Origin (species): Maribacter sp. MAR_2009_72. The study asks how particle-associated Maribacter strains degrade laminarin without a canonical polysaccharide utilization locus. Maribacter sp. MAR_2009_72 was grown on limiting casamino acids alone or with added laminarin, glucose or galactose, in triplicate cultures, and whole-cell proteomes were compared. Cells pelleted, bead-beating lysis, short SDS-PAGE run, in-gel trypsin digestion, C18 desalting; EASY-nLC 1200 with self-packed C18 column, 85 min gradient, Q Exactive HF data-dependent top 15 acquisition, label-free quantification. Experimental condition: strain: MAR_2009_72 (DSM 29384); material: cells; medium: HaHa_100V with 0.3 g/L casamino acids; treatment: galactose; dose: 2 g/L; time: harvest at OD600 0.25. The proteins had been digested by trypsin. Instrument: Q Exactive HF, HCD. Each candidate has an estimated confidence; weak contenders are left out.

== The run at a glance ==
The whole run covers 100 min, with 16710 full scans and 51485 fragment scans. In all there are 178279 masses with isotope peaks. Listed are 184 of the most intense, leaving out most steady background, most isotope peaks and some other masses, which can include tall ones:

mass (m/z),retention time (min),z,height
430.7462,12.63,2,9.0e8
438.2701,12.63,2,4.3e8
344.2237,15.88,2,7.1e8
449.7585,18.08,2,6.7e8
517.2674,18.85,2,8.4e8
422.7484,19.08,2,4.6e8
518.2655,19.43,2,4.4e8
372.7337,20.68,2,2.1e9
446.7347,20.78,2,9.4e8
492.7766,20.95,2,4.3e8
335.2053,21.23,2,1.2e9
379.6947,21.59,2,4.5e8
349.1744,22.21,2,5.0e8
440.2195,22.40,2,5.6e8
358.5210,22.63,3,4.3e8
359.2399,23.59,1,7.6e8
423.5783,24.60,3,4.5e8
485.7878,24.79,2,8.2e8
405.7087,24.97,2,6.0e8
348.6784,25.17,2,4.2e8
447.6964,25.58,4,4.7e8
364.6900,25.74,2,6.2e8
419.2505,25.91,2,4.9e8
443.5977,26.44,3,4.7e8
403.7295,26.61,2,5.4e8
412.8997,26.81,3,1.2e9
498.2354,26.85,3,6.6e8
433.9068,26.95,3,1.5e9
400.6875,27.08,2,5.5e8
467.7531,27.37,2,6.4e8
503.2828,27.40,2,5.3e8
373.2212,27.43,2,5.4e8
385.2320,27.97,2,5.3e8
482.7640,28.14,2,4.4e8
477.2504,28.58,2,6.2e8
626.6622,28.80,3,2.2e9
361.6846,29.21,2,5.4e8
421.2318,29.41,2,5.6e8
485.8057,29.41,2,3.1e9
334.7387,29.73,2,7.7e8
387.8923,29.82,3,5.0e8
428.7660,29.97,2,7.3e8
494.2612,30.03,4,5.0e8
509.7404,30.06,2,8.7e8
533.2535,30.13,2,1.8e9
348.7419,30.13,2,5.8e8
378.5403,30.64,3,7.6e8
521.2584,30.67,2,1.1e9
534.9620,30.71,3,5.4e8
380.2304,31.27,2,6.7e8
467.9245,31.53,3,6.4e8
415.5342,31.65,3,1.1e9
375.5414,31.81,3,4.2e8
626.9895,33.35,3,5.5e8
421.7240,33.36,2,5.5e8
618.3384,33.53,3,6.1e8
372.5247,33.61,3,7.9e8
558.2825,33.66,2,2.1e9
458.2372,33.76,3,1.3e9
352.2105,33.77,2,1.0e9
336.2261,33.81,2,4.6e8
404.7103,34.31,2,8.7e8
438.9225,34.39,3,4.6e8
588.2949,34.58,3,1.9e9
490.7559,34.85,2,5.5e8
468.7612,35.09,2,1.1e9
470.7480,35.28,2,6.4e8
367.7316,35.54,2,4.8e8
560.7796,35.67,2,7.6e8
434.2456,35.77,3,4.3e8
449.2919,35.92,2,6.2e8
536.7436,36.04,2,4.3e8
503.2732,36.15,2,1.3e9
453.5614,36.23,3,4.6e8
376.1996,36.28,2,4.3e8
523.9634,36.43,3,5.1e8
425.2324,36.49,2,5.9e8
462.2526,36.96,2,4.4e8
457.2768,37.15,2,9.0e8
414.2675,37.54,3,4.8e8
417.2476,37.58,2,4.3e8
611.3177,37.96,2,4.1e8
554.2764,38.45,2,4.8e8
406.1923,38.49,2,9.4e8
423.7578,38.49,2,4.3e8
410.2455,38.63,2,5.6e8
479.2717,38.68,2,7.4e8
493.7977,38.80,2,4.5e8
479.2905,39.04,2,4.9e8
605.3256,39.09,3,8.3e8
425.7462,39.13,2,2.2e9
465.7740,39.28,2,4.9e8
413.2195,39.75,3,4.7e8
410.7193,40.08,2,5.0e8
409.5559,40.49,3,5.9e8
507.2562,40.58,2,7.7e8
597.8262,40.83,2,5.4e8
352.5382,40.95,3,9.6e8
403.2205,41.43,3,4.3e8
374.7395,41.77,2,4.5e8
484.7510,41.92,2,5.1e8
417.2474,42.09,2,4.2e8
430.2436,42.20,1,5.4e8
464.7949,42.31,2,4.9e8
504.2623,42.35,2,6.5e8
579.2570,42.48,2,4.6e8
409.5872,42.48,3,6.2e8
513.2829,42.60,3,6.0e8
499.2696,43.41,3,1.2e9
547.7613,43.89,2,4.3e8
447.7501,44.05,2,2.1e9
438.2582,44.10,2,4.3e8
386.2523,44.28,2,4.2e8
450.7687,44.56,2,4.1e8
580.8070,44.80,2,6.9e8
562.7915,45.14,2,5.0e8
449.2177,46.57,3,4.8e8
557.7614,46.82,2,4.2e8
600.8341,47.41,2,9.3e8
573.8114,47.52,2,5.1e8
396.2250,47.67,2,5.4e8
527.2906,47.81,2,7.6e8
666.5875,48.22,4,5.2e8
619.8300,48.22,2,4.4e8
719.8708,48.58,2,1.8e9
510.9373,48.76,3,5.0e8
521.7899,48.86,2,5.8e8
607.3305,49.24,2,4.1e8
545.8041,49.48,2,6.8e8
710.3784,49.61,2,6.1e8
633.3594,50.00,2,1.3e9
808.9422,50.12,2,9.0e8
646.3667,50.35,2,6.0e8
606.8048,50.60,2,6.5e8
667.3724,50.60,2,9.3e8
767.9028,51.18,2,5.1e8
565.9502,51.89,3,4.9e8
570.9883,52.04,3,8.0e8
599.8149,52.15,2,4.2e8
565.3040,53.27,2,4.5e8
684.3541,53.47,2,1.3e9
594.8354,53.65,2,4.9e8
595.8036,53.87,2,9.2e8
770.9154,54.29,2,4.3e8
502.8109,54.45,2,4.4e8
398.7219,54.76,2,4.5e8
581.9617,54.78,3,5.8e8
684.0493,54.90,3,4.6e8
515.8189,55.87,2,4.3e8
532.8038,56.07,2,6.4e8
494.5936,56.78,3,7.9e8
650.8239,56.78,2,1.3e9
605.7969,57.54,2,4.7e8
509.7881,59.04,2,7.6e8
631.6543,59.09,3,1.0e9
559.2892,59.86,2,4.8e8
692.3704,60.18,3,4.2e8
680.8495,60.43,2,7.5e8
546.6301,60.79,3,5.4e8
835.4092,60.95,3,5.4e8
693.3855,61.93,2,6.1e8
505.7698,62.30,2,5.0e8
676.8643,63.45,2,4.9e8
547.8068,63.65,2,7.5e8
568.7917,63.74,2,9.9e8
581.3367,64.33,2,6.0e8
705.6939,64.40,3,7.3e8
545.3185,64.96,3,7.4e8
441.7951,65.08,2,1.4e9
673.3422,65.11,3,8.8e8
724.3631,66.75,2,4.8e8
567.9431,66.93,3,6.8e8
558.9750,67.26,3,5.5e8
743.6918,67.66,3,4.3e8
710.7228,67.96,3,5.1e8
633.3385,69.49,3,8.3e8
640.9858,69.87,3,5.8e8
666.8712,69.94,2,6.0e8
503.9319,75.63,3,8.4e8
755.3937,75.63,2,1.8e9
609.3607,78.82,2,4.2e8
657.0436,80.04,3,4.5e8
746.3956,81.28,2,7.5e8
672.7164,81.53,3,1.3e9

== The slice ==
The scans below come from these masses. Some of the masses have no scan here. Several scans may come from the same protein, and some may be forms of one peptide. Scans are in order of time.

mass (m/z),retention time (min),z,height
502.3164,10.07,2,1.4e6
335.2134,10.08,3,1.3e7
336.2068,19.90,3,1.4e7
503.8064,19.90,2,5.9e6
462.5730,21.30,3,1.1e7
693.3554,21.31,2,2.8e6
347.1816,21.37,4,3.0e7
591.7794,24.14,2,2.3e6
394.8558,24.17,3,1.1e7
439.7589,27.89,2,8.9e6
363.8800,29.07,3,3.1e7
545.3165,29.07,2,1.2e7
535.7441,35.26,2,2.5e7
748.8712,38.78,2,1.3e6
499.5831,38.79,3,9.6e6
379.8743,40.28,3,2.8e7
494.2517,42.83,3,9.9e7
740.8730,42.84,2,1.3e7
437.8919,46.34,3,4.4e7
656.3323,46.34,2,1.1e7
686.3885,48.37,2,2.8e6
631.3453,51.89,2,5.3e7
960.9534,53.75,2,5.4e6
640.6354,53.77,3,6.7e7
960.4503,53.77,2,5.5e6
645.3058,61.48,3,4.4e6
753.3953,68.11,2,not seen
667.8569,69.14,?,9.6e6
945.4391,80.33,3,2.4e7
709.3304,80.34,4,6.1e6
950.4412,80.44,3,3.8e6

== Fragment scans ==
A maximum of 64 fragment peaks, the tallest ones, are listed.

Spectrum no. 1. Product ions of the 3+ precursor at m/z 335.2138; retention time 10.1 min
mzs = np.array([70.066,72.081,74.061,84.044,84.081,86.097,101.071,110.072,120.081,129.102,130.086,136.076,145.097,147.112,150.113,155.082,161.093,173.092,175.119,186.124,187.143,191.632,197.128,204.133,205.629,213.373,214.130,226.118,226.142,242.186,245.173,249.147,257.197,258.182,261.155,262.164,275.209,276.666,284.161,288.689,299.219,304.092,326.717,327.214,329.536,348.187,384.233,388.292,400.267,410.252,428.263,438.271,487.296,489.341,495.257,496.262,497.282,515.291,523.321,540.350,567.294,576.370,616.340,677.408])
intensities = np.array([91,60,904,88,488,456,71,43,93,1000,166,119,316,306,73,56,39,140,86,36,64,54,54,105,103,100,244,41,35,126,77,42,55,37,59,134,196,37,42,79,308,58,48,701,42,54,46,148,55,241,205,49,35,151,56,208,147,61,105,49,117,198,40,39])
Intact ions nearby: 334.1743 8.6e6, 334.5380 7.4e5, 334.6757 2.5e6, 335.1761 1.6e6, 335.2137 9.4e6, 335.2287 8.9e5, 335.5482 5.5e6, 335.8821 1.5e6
Identified fragments: 147.11: y1 | 74.06: y1++ | 275.21: y2 | 388.29: y3 | 489.34: y4 | 245.17: y4++ | 576.37: y5 | 288.69: y5++ | 214.13: b2 | 327.21: b3 | 428.26: b4 | 515.29: b5 | 616.34: b6 | 129.10: y1-H2O | 130.09: y1-NH3 | 257.20: y2-H2O | 258.18: y2-NH3 | 410.25: b4-H2O | 205.63: b4-H2O++ | 497.28: b5-H2O | 249.15: b5-H2O++ | 299.22: a3 | 400.27: a4 | 487.30: a5 | 329.54: precursor-NH3+++ | 242.19: int LK | 84.08: imm K-NH3 | 86.10: imm L/I
Possible peptides:
1) RGLTSTLKK [0.99]
Source protein: DNA gyrase subunit B (gyrB, A0ABY0UNN2, Maribacter dokdonensis)

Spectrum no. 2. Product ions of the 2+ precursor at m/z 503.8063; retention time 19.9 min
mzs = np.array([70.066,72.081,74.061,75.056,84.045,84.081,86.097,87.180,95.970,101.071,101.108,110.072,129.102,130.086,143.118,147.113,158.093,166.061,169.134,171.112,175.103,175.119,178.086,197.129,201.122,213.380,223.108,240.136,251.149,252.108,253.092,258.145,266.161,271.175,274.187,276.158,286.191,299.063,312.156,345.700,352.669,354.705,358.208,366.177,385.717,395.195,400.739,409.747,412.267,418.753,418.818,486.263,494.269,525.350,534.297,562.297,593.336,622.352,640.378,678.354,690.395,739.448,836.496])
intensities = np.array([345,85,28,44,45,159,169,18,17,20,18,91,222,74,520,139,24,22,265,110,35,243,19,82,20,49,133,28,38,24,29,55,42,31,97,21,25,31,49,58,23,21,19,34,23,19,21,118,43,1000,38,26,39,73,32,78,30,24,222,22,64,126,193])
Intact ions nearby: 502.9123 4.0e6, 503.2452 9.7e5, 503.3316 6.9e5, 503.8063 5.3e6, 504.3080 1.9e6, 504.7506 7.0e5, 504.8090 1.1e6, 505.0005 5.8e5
Identified fragments: 147.11: y1 | 412.27: y3 | 525.35: y4 | 640.38: y5 | 739.45: y6 | 836.50: y7 | 418.75: y7++ | 171.11: b2 | 129.10: y1-H2O | 130.09: y1-NH3 | 409.75: y7-H2O++ | 143.12: a2 | 169.13: int PV-CO | 197.13: int PV | 251.15: int LH | 266.16: int HK | 312.16: int PVD | 366.18: int DLH | 494.27: int DLHK | 562.30: int PVDLH | 690.40: int PVDLHK | 70.07: imm P | 72.08: imm V | 84.08: imm K-NH3 | 86.10: imm L/I | 101.11: imm K | 110.07: imm H
Possible peptides:
1) GIPVDLHKK [0.99]
Source protein: DNA gyrase subunit B (gyrB, A0ABY0UNN2, Maribacter dokdonensis)

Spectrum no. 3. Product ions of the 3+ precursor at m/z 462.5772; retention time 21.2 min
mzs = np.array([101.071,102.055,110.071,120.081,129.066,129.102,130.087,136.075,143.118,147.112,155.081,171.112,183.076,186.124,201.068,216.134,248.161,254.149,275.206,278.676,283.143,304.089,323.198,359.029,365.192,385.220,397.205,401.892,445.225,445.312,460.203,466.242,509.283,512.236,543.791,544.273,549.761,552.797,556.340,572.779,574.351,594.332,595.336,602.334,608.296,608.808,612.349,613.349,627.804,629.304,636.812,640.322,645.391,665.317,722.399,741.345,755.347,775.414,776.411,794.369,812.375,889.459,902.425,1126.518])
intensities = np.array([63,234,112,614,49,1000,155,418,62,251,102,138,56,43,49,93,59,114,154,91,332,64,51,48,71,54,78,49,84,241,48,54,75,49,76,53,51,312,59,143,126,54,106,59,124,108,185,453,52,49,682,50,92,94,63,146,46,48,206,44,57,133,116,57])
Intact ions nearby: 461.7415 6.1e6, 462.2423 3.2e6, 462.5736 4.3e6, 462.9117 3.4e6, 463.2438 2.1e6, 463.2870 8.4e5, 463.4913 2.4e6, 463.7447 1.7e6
Identified fragments: 147.11: y1 | 397.21: y3 | 512.24: y4 | 640.32: y5 | 755.35: y6 | 902.43: y7 | 544.27: y9++ | 572.78: y10++ | 608.30: y11++ | 636.81: y12++ | 171.11: b2 | 129.10: y1-H2O | 130.09: y1-NH3 | 627.80: y12-H2O++ | 613.35: b7-H2O | 143.12: a2 | 120.08: imm F | 136.08: imm Y
Possible peptides:
1) IGAGGKFDKDSYK [0.90]
Source protein: DNA gyrase subunit B (gyrB, A0ABY0UNN2, Maribacter dokdonensis)

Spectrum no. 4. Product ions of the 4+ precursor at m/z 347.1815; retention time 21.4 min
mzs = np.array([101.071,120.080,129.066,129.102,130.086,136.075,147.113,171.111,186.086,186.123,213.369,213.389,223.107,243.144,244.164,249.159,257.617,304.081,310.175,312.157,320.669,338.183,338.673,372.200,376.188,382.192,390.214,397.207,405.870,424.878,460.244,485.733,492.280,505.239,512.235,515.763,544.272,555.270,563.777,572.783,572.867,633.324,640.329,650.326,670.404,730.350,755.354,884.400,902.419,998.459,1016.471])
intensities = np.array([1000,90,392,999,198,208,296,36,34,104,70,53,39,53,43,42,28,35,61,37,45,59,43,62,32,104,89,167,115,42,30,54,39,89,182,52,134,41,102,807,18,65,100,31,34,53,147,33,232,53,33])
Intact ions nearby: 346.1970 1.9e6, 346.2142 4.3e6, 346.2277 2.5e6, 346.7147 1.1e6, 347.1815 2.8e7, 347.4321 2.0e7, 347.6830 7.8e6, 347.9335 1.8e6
Same neutral mass as scan 3, in a different charge state and at about the same time. The peaks in common include that scan's y1, y3, y4, y5, y6, y7, y9++ and y10++.
Identified fragments: 147.11: y1 | 310.18: y2 | 397.21: y3 | 512.24: y4 | 640.33: y5 | 320.67: y5++ | 755.35: y6 | 902.42: y7 | 515.76: y8++ | 544.27: y9++ | 572.78: y10++ | 382.19: y10+++ | 405.87: y11+++ | 424.88: y12+++ | 171.11: b2 | 129.10: y1-H2O | 130.09: y1-NH3 | 312.16: y5-NH3++ | 563.78: y10-H2O++ | 338.18: b5-H2O | 101.07: int GA-CO | 129.07: int GA | 186.09: int GAG | 186.12: int GK | 243.14: int GGK | 390.21: int GGKF | 120.08: imm F | 136.08: imm Y
Possible peptides:
1) IGAGGKFDKDSYK [0.99]
Source protein: DNA gyrase subunit B (gyrB, A0ABY0UNN2, Maribacter dokdonensis)

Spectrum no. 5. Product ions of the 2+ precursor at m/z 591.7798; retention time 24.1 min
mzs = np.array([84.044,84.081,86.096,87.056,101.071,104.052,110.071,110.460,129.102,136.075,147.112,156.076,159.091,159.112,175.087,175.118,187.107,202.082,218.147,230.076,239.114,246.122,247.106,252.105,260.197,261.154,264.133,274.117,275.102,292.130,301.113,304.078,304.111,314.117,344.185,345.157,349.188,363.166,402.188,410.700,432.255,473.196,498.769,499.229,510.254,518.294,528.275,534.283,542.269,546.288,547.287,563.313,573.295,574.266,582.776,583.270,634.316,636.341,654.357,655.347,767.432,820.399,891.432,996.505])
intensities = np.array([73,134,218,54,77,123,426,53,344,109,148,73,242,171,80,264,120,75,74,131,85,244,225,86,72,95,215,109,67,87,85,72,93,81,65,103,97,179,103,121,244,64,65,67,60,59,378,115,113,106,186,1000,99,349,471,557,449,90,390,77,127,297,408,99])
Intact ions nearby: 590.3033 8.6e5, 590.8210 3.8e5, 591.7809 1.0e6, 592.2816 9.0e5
Identified fragments: 175.12: y1 | 432.26: y3 | 547.29: y4 | 634.32: y5 | 820.40: y6 | 410.70: y6++ | 891.43: y7 | 292.13: b2 | 363.17: b3 | 402.19: y6-NH3++ | 274.12: b2-H2O | 275.10: b2-NH3 | 345.16: b3-H2O | 101.07: a1 | 264.13: a2 | 582.78: precursor-H2O++ | 583.27: precursor-NH3++ | 84.04: imm E-H2O | 84.08: imm K-NH3 | 136.08: imm Y | 159.09: imm W
Possible peptides:
1) QYAWSDKER [0.99]
Source protein: a variant or close relative of DNA gyrase subunit B (gyrB, A0ABY0UNN2, Maribacter dokdonensis)

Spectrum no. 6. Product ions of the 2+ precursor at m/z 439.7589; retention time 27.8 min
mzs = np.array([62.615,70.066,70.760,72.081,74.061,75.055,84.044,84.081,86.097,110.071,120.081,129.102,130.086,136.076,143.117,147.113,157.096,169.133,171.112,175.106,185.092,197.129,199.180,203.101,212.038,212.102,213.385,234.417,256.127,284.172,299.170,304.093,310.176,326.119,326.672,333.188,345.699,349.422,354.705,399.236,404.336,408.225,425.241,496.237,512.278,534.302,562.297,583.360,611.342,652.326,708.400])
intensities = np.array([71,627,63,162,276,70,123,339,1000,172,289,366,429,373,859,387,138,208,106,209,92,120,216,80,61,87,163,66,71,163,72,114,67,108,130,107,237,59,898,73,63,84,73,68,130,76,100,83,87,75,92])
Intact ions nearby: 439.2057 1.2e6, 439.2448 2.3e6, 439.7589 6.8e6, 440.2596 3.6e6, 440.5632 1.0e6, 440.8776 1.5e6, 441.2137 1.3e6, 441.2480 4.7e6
Compared with scan 2, the neutral mass is about 128.09 Da lighter. Recurring here: scan 2's b2 and y1. Moved by the same mass, divided by the ion's charge: that scan's y3 to 284.17 (y2 here), y5 to 512.28 (y4 here), y6 to 611.34 (y5 here), y7 to 708.40 (y6 here), y7++ to 354.71 (y6++ here).
Identified fragments: 147.11: y1 | 284.17: y2 | 512.28: y4 | 611.34: y5 | 708.40: y6 | 354.71: y6++ | 171.11: b2 | 129.10: y1-H2O | 130.09: y1-NH3 | 345.70: y6-H2O++ | 143.12: a2 | 169.13: int PV-CO | 197.13: int PV | 425.24: int IPVD | 562.30: int PVDLH | 70.07: imm P | 72.08: imm V | 84.08: imm K-NH3 | 86.10: imm L/I | 110.07: imm H
Possible peptides:
1) GIPVDLHK [0.98]
Source protein: DNA gyrase subunit B (gyrB, A0ABY0UNN2, Maribacter dokdonensis)

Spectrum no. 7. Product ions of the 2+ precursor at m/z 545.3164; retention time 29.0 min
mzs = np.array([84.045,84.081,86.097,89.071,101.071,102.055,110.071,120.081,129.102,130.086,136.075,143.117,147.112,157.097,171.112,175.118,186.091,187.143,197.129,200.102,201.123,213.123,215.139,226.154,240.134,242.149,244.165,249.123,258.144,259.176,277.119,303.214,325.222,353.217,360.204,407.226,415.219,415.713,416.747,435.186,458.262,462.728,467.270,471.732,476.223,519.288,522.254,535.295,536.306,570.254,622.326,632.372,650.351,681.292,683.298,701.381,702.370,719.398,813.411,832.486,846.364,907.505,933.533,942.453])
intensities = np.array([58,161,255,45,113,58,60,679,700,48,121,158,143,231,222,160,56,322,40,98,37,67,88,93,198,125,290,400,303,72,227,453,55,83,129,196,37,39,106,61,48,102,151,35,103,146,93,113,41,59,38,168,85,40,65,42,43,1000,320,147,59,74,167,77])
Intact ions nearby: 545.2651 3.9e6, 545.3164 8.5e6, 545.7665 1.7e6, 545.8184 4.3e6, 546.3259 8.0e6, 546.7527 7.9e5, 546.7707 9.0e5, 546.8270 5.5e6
Identified fragments: 175.12: y1 | 303.21: y2 | 519.29: y4 | 632.37: y5 | 719.40: y6 | 360.20: y6++ | 832.49: y7 | 416.75: y7++ | 933.53: y8 | 467.27: y8++ | 157.10: b2 | 258.14: b3 | 458.26: b5 | 702.37: y6-NH3 | 240.13: b3-H2O | 353.22: b4-H2O | 129.10: a2 | 536.31: precursor-H2O++ | 187.14: int TI-CO | 197.13: int TI-H2O | 201.12: int VT | 215.14: int TI | 84.08: imm K-NH3 | 86.10: imm L/I
Possible peptides:
1) GVTISITDKR [0.99]
Source protein: DNA gyrase subunit B (gyrB, A0ABY0UNN2, Maribacter dokdonensis)

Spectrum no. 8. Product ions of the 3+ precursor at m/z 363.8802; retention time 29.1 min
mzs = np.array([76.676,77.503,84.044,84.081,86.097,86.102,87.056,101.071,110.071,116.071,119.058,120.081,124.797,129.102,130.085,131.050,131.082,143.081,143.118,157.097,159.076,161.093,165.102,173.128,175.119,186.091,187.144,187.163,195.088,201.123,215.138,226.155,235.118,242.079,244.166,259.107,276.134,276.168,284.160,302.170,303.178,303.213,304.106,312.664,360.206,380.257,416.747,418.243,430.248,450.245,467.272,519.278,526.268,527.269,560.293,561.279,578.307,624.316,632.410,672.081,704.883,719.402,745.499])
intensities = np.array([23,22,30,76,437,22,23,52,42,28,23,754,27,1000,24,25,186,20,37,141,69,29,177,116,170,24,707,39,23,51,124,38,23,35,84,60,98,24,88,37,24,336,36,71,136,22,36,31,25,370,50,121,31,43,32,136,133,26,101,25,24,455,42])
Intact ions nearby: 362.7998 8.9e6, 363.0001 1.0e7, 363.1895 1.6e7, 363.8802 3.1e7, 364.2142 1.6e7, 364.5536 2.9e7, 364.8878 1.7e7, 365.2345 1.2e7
The same neutral mass as scan 7, in a different charge state and at about the same time. Shared peaks include scan 7's b2, y1, y2, y6, y6++, y7++ and y8++.
Identified fragments: 175.12: y1 | 303.21: y2 | 418.24: y3 | 719.40: y6 | 360.21: y6++ | 416.75: y7++ | 467.27: y8++ | 157.10: b2 | 129.10: a2 | 284.16: int TIS-H2O | 302.17: int TIS | 84.08: imm K-NH3 | 86.10: imm L/I
Possible peptides:
1) GVTISITDKR [0.99]
Source protein: DNA gyrase subunit B (gyrB, A0ABY0UNN2, Maribacter dokdonensis)

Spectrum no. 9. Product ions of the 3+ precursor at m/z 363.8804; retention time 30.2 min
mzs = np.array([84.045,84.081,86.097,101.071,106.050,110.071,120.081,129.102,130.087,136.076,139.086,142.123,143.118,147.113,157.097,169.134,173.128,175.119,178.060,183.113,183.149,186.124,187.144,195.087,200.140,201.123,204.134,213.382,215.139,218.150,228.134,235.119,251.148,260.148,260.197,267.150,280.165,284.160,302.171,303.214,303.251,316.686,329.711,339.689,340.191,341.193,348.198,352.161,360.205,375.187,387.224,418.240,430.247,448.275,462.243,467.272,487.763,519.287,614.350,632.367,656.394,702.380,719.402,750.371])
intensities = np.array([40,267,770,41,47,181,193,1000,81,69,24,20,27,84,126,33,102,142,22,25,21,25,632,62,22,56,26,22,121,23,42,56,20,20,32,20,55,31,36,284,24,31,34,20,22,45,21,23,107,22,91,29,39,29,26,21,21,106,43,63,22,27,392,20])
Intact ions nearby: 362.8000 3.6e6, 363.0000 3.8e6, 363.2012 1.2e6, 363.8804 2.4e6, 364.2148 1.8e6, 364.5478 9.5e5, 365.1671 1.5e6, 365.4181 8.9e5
The same precursor as scan 8. The peaks in common include scan 8's b2, y1, y2, y3, y6, y6++ and y8++.
Identified fragments: 175.12: y1 | 303.21: y2 | 418.24: y3 | 519.29: y4 | 260.15: y4++ | 632.37: y5 | 316.69: y5++ | 719.40: y6 | 360.21: y6++ | 467.27: y8++ | 157.10: b2 | 702.38: y6-NH3 | 139.09: b2-H2O | 129.10: a2 | 173.13: int VT-CO | 183.11: int VT-H2O | 187.14: int TI-CO | 201.12: int VT | 215.14: int TI | 284.16: int TIS-H2O | 302.17: int TIS | 84.08: imm K-NH3 | 86.10: imm L/I
Possible peptides:
1) GVTISITDKR [0.99]
Source protein: DNA gyrase subunit B (gyrB, A0ABY0UNN2, Maribacter dokdonensis)

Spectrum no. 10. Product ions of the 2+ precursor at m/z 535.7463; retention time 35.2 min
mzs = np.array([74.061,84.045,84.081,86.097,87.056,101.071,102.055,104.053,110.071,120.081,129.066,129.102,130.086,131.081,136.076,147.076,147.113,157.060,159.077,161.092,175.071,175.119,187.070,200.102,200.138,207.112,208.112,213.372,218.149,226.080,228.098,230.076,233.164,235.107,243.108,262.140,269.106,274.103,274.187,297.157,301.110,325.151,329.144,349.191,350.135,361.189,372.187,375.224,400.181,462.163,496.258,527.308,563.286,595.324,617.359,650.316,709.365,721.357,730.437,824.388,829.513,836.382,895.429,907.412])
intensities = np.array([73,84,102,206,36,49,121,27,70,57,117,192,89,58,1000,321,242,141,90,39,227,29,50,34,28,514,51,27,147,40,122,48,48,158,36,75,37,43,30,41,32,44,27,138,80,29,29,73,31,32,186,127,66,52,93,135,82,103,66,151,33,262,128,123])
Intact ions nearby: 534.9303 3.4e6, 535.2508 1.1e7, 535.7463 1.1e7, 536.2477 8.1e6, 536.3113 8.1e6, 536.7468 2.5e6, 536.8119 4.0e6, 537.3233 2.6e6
Identified fragments: 147.11: y1 | 262.14: y2 | 375.22: y3 | 563.29: y5 | 650.32: y6 | 721.36: y7 | 836.38: y8 | 907.41: y9 | 235.11: b2 | 350.14: b3 | 129.10: y1-H2O | 130.09: y1-NH3 | 207.11: a2 | 131.08: int AS-CO | 159.08: int AS | 187.07: int AD | 274.10: int DAS | 84.08: imm K-NH3 | 86.10: imm L/I | 104.05: imm M | 136.08: imm Y
Possible peptides:
1) YADASGMLDK [0.99]
Source protein: DNA gyrase subunit B (gyrB, A0ABY0UNN2, Maribacter dokdonensis)

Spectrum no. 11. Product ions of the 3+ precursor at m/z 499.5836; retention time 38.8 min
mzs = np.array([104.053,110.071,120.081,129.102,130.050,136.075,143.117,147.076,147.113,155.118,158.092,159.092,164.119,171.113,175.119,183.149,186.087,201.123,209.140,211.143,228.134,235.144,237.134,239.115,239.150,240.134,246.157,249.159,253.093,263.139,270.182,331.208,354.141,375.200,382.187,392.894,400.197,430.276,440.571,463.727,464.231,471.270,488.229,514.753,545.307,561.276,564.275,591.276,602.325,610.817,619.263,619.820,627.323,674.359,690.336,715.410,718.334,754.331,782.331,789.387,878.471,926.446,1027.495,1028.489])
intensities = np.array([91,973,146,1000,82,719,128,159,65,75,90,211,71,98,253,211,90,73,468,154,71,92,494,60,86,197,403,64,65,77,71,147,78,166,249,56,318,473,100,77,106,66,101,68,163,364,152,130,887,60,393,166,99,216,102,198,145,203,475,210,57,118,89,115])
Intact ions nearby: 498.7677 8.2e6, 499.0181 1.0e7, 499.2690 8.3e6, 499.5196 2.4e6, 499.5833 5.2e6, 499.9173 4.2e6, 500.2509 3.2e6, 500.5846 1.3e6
Identified fragments: 175.12: y1 | 331.21: y3 | 430.28: y4 | 545.31: y5 | 602.33: y6 | 715.41: y7 | 878.47: y8 | 488.23: b4 | 619.26: b5 | 782.33: b6 | 158.09: y1-NH3 | 718.33: b6-CH4SO | 591.28: a5 | 754.33: a6 | 104.05: imm M | 136.08: imm Y
Possible peptides:
1) M(ox)RPSMYIGDVGVR [0.90]
2) MRPSM(ox)YIGDVGVR [0.05]
Source protein: DNA gyrase subunit B (gyrB, A0ABY0UNN2, Maribacter dokdonensis)
Probably mixed in: HVYVQKPLTHDIWEAR [z=4] - 237.13: b2 | 246.16: y2 | 375.20: y3 | 400.20: b3 | 561.28: y4 | 627.32: b5 | 674.36: y5 | 789.39: y6 | 926.45: y7 | 1027.50: y8

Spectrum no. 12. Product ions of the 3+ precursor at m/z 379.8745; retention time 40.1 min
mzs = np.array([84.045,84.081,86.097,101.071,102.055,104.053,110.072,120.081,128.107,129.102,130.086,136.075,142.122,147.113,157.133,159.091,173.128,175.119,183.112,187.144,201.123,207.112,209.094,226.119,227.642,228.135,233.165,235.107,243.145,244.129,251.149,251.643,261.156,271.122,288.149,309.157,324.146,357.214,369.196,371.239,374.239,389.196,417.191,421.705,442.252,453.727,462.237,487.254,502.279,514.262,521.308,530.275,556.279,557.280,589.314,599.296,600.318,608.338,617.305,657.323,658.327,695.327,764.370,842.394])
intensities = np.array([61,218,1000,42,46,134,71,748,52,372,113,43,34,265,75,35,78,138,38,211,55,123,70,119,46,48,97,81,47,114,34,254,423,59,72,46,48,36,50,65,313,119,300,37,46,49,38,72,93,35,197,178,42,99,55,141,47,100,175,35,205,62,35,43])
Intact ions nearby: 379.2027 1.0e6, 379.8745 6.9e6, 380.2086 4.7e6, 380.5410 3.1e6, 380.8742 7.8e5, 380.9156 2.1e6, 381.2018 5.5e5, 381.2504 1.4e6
Identified fragments: 147.11: y1 | 261.16: y2 | 374.24: y3 | 521.31: y4 | 608.34: y5 | 288.15: b2 | 417.19: b3 | 530.28: b4 | 617.31: b5 | 309.16: b5++ | 764.37: b6 | 129.10: y1-H2O | 130.09: y1-NH3 | 243.15: y2-H2O | 244.13: y2-NH3 | 357.21: y3-NH3 | 271.12: b2-NH3 | 599.30: b5-H2O | 487.25: b8-H2O++ | 389.20: a3 | 502.28: a4 | 589.31: a5 | 173.13: int LS-CO | 183.11: int LS-H2O | 201.12: int LS | 207.11: int SF-CO | 228.14: int LN | 235.11: int SF | 462.24: int SFLN | 84.05: imm E-H2O | 84.08: imm K-NH3 | 86.10: imm L/I | 102.06: imm E | 104.05: imm M | 120.08: imm F
Possible peptides:
1) MRELSFLNK [0.99]
Source protein: DNA gyrase subunit B (gyrB, A0ABY0UNN2, Maribacter dokdonensis)

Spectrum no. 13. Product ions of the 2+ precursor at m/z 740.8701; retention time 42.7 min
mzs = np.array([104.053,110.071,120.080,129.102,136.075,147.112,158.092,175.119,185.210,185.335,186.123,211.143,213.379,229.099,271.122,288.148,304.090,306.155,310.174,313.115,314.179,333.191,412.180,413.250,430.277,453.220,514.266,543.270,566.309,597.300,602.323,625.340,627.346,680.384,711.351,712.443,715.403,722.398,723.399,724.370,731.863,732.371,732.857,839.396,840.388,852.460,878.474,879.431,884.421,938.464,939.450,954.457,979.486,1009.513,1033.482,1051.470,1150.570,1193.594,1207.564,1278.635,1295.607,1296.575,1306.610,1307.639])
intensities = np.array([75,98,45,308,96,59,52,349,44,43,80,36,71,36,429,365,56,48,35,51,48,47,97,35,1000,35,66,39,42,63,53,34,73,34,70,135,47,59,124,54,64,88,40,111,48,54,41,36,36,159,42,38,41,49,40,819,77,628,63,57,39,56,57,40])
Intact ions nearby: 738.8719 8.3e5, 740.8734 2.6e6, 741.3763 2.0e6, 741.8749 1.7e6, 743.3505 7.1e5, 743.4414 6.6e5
Against scan 11, the neutral mass is about 16.00 Da lighter. Recurring here: scan 11's y1, y4, y6, y7 and y8.
Identified fragments: 175.12: y1 | 430.28: y4 | 602.32: y6 | 715.40: y7 | 878.47: y8 | 1009.51: y9 | 1193.59: y11 | 597.30: y11++ | 288.15: b2 | 879.43: b7 | 1051.47: b9 | 1207.56: b11 | 1306.61: b12 | 158.09: y1-NH3 | 314.18: y3-NH3 | 413.25: y4-NH3 | 271.12: b2-NH3 | 1278.64: a12 | 731.86: precursor-H2O++ | 104.05: imm M | 136.08: imm Y | 732.37: precursor-H2O++ iso1
Possible peptides:
1) MRPSMYIGDVGVR [0.90]
Source protein: DNA gyrase subunit B (gyrB, A0ABY0UNN2, Maribacter dokdonensis)

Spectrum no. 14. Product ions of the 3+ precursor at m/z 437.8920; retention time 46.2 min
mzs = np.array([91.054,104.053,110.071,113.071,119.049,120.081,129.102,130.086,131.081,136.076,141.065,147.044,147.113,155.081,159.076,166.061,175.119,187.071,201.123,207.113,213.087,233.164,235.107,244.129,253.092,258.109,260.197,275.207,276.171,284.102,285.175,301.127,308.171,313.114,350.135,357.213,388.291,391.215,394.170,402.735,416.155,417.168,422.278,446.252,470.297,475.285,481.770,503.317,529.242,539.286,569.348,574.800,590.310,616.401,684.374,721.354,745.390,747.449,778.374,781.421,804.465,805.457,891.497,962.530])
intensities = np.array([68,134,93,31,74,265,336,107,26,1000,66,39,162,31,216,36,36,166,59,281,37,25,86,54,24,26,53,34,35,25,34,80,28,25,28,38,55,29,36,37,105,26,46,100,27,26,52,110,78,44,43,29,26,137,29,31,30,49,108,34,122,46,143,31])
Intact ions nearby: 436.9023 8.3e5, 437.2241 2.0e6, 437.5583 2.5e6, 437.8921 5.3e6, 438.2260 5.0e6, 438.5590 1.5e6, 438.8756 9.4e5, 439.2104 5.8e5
Relative to scan 10, this peptide measures about 241.18 Da heavier. Shared peaks include that scan's b2, b3 and y1. Shifted by that mass: scan 10's y2 to 503.32 (y4 here), y3 to 616.40 (y5 here), y5 to 804.47 (y7 here), y6 to 891.50 (y8 here), y7 to 962.53 (y9 here).
Identified fragments: 147.11: y1 | 260.20: y2 | 388.29: y3 | 503.32: y4 | 616.40: y5 | 747.45: y6 | 804.47: y7 | 402.74: y7++ | 891.50: y8 | 446.25: y8++ | 962.53: y9 | 481.77: y9++ | 539.29: y10++ | 574.80: y11++ | 235.11: b2 | 350.14: b3 | 129.10: y1-H2O | 130.09: y1-NH3 | 207.11: a2 | 131.08: int AS-CO | 141.07: int AS-H2O | 159.08: int AS | 187.07: int AD | 244.13: int DK | 258.11: int ADA | 357.21: int LDK | 470.30: int LDKL | 104.05: imm M | 136.08: imm Y
Possible peptides:
1) YADASGMLDKLK [0.99]
Source protein: DNA gyrase subunit B (gyrB, A0ABY0UNN2, Maribacter dokdonensis)

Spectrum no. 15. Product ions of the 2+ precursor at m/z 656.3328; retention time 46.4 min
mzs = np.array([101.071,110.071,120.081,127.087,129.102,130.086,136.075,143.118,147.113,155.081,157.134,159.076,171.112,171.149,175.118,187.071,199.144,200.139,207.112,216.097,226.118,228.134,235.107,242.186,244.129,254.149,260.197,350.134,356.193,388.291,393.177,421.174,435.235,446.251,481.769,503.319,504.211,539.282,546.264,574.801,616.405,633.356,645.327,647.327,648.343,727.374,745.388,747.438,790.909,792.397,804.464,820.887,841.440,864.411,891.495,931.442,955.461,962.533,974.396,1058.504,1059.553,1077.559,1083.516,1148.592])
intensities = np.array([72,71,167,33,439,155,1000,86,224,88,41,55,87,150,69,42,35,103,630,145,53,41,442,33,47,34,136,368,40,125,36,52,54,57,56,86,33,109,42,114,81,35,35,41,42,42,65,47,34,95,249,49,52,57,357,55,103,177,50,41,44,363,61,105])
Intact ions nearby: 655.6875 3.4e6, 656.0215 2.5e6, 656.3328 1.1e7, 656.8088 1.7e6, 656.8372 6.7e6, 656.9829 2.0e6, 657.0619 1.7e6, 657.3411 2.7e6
The same neutral mass as scan 14, in a different charge state and at about the same time. Recurring here: that scan's y6, y7, y8, y8++, y9, y9++, y10++ and y11++.
Identified fragments: 147.11: y1 | 260.20: y2 | 388.29: y3 | 503.32: y4 | 616.41: y5 | 747.44: y6 | 804.46: y7 | 891.50: y8 | 446.25: y8++ | 962.53: y9 | 481.77: y9++ | 1077.56: y10 | 539.28: y10++ | 1148.59: y11 | 574.80: y11++ | 235.11: b2 | 350.13: b3 | 421.17: b4 | 129.10: y1-H2O | 130.09: y1-NH3 | 242.19: y2-H2O | 1059.55: y10-H2O | 207.11: a2 | 393.18: a4 | 647.33: precursor-H2O++ | 159.08: int AS | 187.07: int AD | 216.10: int ASG | 244.13: int DK | 136.08: imm Y
Possible peptides:
1) YADASGMLDKLK [0.99]
Source protein: DNA gyrase subunit B (gyrB, A0ABY0UNN2, Maribacter dokdonensis)

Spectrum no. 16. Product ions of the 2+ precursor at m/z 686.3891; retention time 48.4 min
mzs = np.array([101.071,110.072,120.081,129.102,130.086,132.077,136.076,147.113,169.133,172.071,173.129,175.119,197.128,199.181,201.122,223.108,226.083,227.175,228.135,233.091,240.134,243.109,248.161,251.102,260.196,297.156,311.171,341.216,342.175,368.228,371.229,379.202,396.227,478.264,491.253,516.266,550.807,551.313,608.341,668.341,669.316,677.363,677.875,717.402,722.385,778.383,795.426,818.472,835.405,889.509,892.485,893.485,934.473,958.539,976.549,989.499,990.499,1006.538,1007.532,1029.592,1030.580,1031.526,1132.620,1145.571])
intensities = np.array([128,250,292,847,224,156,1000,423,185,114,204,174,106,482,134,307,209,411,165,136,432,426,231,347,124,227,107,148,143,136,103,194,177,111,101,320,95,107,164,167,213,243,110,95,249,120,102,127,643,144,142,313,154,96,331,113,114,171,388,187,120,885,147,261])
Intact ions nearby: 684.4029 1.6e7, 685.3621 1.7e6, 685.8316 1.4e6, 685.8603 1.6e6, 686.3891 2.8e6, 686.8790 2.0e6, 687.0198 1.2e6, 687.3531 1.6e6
Identified fragments: 147.11: y1 | 248.16: y2 | 379.20: y3 | 478.26: y4 | 818.47: y7 | 889.51: y8 | 976.55: y9 | 1132.62: y11 | 240.13: b2 | 297.16: b3 | 396.23: b4 | 795.43: b8 | 129.10: y1-H2O | 130.09: y1-NH3 | 958.54: y9-H2O | 223.11: b2-NH3 | 368.23: a4 | 677.88: precursor-NH3++ | 341.22: int LQV | 371.23: int VSAL | 101.07: imm Q
Possible peptides:
1) KE(-h2o)GVSALQVVMTK [0.45]
Source protein: a variant or close relative of DNA gyrase subunit B (gyrB, A0ABY0UNN2, Maribacter dokdonensis), if the peptide is right

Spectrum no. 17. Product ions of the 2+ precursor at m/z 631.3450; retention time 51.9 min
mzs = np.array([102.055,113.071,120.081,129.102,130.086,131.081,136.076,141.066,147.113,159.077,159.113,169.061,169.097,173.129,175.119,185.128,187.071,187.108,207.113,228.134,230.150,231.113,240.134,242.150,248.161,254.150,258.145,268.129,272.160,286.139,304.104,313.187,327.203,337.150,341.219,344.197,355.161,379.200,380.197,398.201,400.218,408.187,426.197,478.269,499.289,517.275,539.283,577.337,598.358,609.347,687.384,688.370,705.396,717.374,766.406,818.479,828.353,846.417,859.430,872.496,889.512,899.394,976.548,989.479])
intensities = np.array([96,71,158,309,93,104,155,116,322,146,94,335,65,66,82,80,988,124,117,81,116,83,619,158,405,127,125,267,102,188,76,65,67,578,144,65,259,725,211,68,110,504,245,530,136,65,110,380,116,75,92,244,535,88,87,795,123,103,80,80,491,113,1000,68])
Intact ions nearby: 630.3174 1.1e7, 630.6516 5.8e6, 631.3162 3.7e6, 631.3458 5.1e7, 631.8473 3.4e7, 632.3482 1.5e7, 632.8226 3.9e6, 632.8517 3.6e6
Identified fragments: 147.11: y1 | 248.16: y2 | 379.20: y3 | 478.27: y4 | 577.34: y5 | 705.40: y6 | 818.48: y7 | 889.51: y8 | 976.55: y9 | 187.07: b2 | 286.14: b3 | 129.10: y1-H2O | 130.09: y1-NH3 | 230.15: y2-H2O | 687.38: y6-H2O | 688.37: y6-NH3 | 344.20: y6-H2O++ | 872.50: y8-NH3 | 169.06: b2-H2O | 268.13: b3-H2O | 355.16: b4-H2O | 426.20: b5-H2O | 539.28: b6-H2O | 766.41: b8-H2O | 102.06: a1 | 159.08: a2 | 258.15: a3 | 159.11: int VS-CO | 169.10: int VS-H2O | 185.13: int AL | 187.11: int VS | 228.13: int QV | 242.15: int LQ | 254.15: int SAL-H2O | 272.16: int SAL | 313.19: int ALQ | 327.20: int QVV | 341.22: int LQV | 400.22: int SALQ
Possible peptides:
1) EGVSALQVVMTK [0.99]
Source protein: a variant or close relative of DNA gyrase subunit B (gyrB, A0ABY0UNN2, Maribacter dokdonensis)

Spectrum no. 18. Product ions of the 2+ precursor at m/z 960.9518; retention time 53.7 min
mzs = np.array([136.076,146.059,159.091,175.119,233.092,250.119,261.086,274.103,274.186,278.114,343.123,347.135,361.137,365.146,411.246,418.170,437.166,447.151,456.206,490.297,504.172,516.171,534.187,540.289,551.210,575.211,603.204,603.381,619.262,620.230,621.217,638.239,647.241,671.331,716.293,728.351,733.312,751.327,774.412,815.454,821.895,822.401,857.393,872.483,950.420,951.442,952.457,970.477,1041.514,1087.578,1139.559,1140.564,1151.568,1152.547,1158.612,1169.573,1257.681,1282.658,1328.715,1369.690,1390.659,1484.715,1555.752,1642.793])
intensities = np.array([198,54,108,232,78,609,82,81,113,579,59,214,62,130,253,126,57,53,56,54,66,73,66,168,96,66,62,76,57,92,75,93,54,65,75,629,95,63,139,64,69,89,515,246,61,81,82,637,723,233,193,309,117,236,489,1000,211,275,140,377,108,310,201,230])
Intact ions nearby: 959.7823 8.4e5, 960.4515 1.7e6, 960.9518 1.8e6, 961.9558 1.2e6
Identified fragments: 175.12: y1 | 274.19: y2 | 411.25: y3 | 540.29: y4 | 671.33: y5 | 728.35: y6 | 857.39: y7 | 970.48: y8 | 1041.51: y9 | 1169.57: y10 | 1282.66: y11 | 1369.69: y12 | 1484.72: y13 | 1555.75: y14 | 1642.79: y15 | 821.90: y15++ | 278.11: b2 | 365.15: b3 | 551.21: b5 | 638.24: b6 | 751.33: b7 | 950.42: b9 | 1151.57: y10-H2O | 1152.55: y10-NH3 | 261.09: b2-NH3 | 347.14: b3-H2O | 418.17: b4-H2O | 534.19: b5-NH3 | 620.23: b6-H2O | 621.22: b6-NH3 | 733.31: b7-H2O | 250.12: a2 | 951.44: precursor-H2O++ | 274.10: int SAD | 361.14: int SADS | 437.17: int YSAD | 447.15: int EGME | 136.08: imm Y | 822.40: y15++ iso1
Possible peptides:
1) NYSADSIQALEGMEHVR via the M+1 peak [0.99]
Source protein: DNA gyrase subunit B (gyrB, A0ABY0UNN2, Maribacter dokdonensis)

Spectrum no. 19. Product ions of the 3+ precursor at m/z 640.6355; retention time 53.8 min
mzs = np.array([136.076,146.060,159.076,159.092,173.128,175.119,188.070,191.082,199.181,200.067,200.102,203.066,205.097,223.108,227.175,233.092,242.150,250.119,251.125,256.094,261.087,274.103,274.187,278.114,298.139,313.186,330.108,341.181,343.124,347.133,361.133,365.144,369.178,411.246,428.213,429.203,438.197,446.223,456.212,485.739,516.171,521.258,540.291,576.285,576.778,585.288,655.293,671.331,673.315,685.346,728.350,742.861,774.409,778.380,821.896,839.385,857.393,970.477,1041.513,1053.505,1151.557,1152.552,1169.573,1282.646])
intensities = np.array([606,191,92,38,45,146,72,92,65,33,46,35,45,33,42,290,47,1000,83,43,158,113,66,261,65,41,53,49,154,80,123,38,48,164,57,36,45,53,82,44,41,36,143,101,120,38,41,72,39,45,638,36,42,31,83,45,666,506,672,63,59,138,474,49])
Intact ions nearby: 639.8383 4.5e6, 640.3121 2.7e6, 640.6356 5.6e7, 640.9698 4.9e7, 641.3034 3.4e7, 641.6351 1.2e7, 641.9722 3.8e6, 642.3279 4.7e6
Identified fragments: 175.12: y1 | 274.19: y2 | 411.25: y3 | 540.29: y4 | 671.33: y5 | 728.35: y6 | 857.39: y7 | 429.20: y7++ | 970.48: y8 | 485.74: y8++ | 1041.51: y9 | 521.26: y9++ | 1169.57: y10 | 585.29: y10++ | 1282.65: y11 | 685.35: y12++ | 742.86: y13++ | 778.38: y14++ | 821.90: y15++ | 278.11: b2 | 365.14: b3 | 839.39: y7-H2O | 1151.56: y10-H2O | 1152.55: y10-NH3 | 576.29: y10-H2O++ | 576.78: y10-NH3++ | 261.09: b2-NH3 | 347.13: b3-H2O | 250.12: a2 | 159.08: int SA | 200.10: int QA | 203.07: int DS | 242.15: int IQ | 256.09: int SAD-H2O | 274.10: int SAD | 313.19: int IQA | 361.13: int SADS | 136.08: imm Y
Possible peptides:
1) NYSADSIQALEGMEHVR [0.99]
Source protein: DNA gyrase subunit B (gyrB, A0ABY0UNN2, Maribacter dokdonensis)

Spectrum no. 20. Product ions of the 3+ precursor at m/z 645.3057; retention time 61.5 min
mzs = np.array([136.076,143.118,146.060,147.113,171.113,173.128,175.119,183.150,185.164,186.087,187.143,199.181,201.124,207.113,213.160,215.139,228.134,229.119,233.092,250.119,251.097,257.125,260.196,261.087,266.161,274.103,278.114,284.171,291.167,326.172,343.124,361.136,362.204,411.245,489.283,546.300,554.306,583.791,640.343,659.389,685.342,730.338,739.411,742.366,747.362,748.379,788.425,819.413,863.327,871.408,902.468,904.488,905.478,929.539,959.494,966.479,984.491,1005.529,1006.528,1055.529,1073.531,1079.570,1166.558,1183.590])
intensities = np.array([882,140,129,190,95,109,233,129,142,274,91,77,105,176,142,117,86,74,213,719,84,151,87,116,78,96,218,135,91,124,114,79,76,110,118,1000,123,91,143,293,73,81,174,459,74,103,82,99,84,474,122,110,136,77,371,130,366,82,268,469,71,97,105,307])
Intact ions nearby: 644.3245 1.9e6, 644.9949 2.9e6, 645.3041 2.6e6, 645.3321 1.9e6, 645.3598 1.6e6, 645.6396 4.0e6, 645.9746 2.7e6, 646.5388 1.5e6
Compared with scan 19, the neutral mass is about 14.01 Da heavier. Recurring here: that scan's b2, y1 and y3. Shifted by that mass: scan 19's y4 to 554.31, y5 to 685.34, y6 to 742.37, y7 to 871.41, y8 to 984.49.
Identified fragments: 175.12: y1 | 411.25: y3 | 554.31: y4 | 685.34: y5 | 742.37: y6 | 871.41: y7 | 984.49: y8 | 1055.53: y9 | 1183.59: y10 | 278.11: b2 | 966.48: y8-H2O | 1166.56: y10-NH3 | 261.09: b2-NH3 | 250.12: a2 | 173.13: int SI-CO | 201.12: int SI | 274.10: int SAD | 361.14: int SADS | 136.08: imm Y
Possible peptides:
1) NYSADSIQALEGME(me)HVR [0.90]
Source protein: DNA gyrase subunit B (gyrB, A0ABY0UNN2, Maribacter dokdonensis)

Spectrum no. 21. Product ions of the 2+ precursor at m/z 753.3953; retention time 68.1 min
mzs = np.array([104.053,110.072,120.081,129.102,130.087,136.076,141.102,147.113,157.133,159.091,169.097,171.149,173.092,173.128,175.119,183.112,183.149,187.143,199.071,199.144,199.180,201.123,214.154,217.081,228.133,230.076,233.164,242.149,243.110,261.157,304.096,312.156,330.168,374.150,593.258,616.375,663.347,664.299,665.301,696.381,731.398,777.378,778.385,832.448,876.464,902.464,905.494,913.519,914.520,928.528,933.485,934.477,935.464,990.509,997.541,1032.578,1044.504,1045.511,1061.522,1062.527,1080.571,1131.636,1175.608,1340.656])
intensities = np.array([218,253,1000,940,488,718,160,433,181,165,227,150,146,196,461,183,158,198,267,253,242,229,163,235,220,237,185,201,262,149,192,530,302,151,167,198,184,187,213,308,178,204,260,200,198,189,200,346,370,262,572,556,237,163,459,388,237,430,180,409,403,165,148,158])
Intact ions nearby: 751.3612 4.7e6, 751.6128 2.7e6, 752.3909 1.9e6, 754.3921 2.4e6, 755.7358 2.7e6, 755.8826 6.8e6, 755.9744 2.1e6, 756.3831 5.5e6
Identified fragments: 147.11: y1 | 593.26: y5 | 664.30: y6 | 777.38: y7 | 876.46: y8 | 933.49: y9 | 1061.52: y10 | 217.08: b2 | 330.17: b3 | 129.10: y1-H2O | 130.09: y1-NH3 | 1044.50: y10-NH3 | 199.07: b2-H2O | 312.16: b3-H2O | 1340.66: b13-NH3 | 104.05: imm M | 665.30: y6 iso1 | 778.39: y7 iso1 | 1045.51: y10-NH3 iso1 | 1062.53: y10 iso1
Possible peptides:
1) ESLIQGVIAMEGEK via the M+2 peak [0.95]
Source protein: DNA gyrase subunit B (gyrB, A0ABY0UNN2, Maribacter dokdonensis)

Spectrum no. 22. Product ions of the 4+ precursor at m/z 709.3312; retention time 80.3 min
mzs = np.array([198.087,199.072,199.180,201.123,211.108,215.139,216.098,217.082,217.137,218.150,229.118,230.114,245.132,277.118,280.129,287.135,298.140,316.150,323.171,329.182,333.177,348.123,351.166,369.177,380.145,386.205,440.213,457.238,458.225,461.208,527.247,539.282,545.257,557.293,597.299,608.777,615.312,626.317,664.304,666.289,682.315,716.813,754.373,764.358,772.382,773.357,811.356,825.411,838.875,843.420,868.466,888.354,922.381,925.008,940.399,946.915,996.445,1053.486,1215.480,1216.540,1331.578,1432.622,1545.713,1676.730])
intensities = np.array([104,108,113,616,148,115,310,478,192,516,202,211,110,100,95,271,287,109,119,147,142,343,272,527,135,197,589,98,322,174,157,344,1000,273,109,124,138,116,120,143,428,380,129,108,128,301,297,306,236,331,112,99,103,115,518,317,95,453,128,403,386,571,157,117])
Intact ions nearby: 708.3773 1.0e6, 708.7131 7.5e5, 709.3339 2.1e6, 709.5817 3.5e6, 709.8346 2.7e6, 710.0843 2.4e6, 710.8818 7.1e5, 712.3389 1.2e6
Identified fragments: 218.15: y2 | 333.18: y3 | 545.26: y5 | 682.32: y6 | 811.36: y7 | 940.40: y8 | 1053.49: y9 | 527.25: y9++ | 1216.54: y10 | 608.78: y10++ | 1331.58: y11 | 666.29: y11++ | 1432.62: y12 | 716.81: y12++ | 1545.71: y13 | 773.36: y13++ | 1676.73: y14 | 838.88: y14++ | 946.92: y16++ | 996.45: y17++ | 229.12: b2 | 316.15: b3 | 458.23: b5 | 557.29: b6 | 772.38: b8 | 843.42: b9 | 664.30: y6-H2O | 922.38: y8-H2O | 764.36: y13-H2O++ | 211.11: b2-H2O | 298.14: b3-H2O | 369.18: b4-H2O | 440.21: b5-H2O | 539.28: b6-H2O | 626.32: b7-H2O | 754.37: b8-H2O | 825.41: b9-H2O | 201.12: a2 | 198.09: int SQ-H2O | 199.07: int SE-H2O | 215.14: int LT | 216.10: int SQ | 217.08: int SE | 217.14: int ML-CO | 230.11: int SAA | 245.13: int ML | 287.14: int SQA | 329.18: int VSAA | 348.12: int SEM | 380.15: int TDY | 386.21: int AVSQ | 461.21: int SEML
Possible peptides:
1) EVSAAVSQAVSEMLTDYLEEHPDDAK [0.99]
Source protein: DNA gyrase subunit B (gyrB, A0ABY0UNN2, Maribacter dokdonensis)

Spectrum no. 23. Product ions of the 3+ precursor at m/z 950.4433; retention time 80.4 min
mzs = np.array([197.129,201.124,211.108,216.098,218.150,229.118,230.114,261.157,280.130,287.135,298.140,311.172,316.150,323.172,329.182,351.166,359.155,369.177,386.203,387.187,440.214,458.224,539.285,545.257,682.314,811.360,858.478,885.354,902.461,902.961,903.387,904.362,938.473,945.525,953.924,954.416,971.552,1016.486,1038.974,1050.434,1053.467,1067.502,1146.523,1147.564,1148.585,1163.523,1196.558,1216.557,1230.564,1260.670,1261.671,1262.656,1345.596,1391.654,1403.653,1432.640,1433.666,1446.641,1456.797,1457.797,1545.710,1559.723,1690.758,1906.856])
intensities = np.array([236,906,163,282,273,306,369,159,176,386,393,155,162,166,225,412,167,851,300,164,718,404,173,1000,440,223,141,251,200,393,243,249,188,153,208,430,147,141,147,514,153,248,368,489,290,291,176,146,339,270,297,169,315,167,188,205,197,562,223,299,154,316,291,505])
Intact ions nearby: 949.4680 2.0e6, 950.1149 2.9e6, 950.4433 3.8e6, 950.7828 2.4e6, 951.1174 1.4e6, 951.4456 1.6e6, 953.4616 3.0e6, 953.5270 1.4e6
Identified fragments: 218.15: y2 | 545.26: y5 | 682.31: y6 | 811.36: y7 | 1216.56: y10 | 229.12: b2 | 316.15: b3 | 211.11: b2-H2O | 298.14: b3-H2O | 201.12: a2 | 287.14: int SQA | 311.17: int LTN-H2O | 329.18: int LTN | 386.20: int AVSQ | 387.19: int AVSE
Possible peptides:
1) EVSSAVSQAVSEMLTNYLEEHPDDAK [0.75]
2) EVSASVSQAVSEMLTNYLEEHPDDAK [0.15]
Source protein: a variant or close relative of DNA gyrase subunit B (gyrB, A0ABY0UNN2, Maribacter dokdonensis), if the peptide is right

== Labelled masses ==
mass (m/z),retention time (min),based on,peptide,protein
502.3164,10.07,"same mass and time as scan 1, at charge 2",RGLTSTLKK,gyrB
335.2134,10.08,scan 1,RGLTSTLKK,gyrB
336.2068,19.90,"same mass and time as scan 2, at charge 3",GIPVDLHKK,gyrB
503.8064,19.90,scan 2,GIPVDLHKK,gyrB
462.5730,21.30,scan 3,IGAGGKFDKDSYK,gyrB
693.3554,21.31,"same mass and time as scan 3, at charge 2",IGAGGKFDKDSYK,gyrB
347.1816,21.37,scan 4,IGAGGKFDKDSYK,gyrB
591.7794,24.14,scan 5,QYAWSDKER,a variant or close relative of gyrB
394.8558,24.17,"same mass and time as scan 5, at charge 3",QYAWSDKER,a variant or close relative of gyrB
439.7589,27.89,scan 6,GIPVDLHK,gyrB
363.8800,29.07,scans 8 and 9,GVTISITDKR,gyrB
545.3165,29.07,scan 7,GVTISITDKR,gyrB
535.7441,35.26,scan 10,YADASGMLDK,gyrB
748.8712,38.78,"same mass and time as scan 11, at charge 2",M(ox)RPSMYIGDVGVR (site uncertain),gyrB
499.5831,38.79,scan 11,M(ox)RPSMYIGDVGVR (site uncertain),gyrB
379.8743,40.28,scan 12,MRELSFLNK,gyrB
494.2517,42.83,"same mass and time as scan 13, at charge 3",MRPSMYIGDVGVR,gyrB
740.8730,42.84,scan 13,MRPSMYIGDVGVR,gyrB
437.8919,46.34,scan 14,YADASGMLDKLK,gyrB
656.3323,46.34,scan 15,YADASGMLDKLK,gyrB
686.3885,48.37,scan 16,KE(-h2o)GVSALQVVMTK (only a guess),"a variant or close relative of gyrB, if the peptide is right"
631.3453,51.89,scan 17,EGVSALQVVMTK,a variant or close relative of gyrB
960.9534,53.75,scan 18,NYSADSIQALEGMEHVR via the M+1 peak,gyrB
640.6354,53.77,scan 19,NYSADSIQALEGMEHVR,gyrB
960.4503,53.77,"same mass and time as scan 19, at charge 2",NYSADSIQALEGMEHVR,gyrB
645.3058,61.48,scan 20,NYSADSIQALEGME(me)HVR,gyrB
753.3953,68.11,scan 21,ESLIQGVIAMEGEK via the M+2 peak,gyrB
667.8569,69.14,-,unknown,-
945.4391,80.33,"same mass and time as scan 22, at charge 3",EVSAAVSQAVSEMLTDYLEEHPDDAK,gyrB
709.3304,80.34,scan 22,EVSAAVSQAVSEMLTDYLEEHPDDAK,gyrB
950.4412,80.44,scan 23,EVSSAVSQAVSEMLTNYLEEHPDDAK (uncertain),"a variant or close relative of gyrB, if the peptide is right"

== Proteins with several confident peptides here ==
- Scans 1, 2, 3, 4, 5, 6, 7, 8, 9, 10, 11, 12, 13, 14, 15, 17, 18, 19, 20, 21 and 22: 14 peptides of DNA gyrase subunit B (gyrB, A0ABY0UNN2, Maribacter dokdonensis) or of its close relatives. Scans 16 and 23 may belong here too.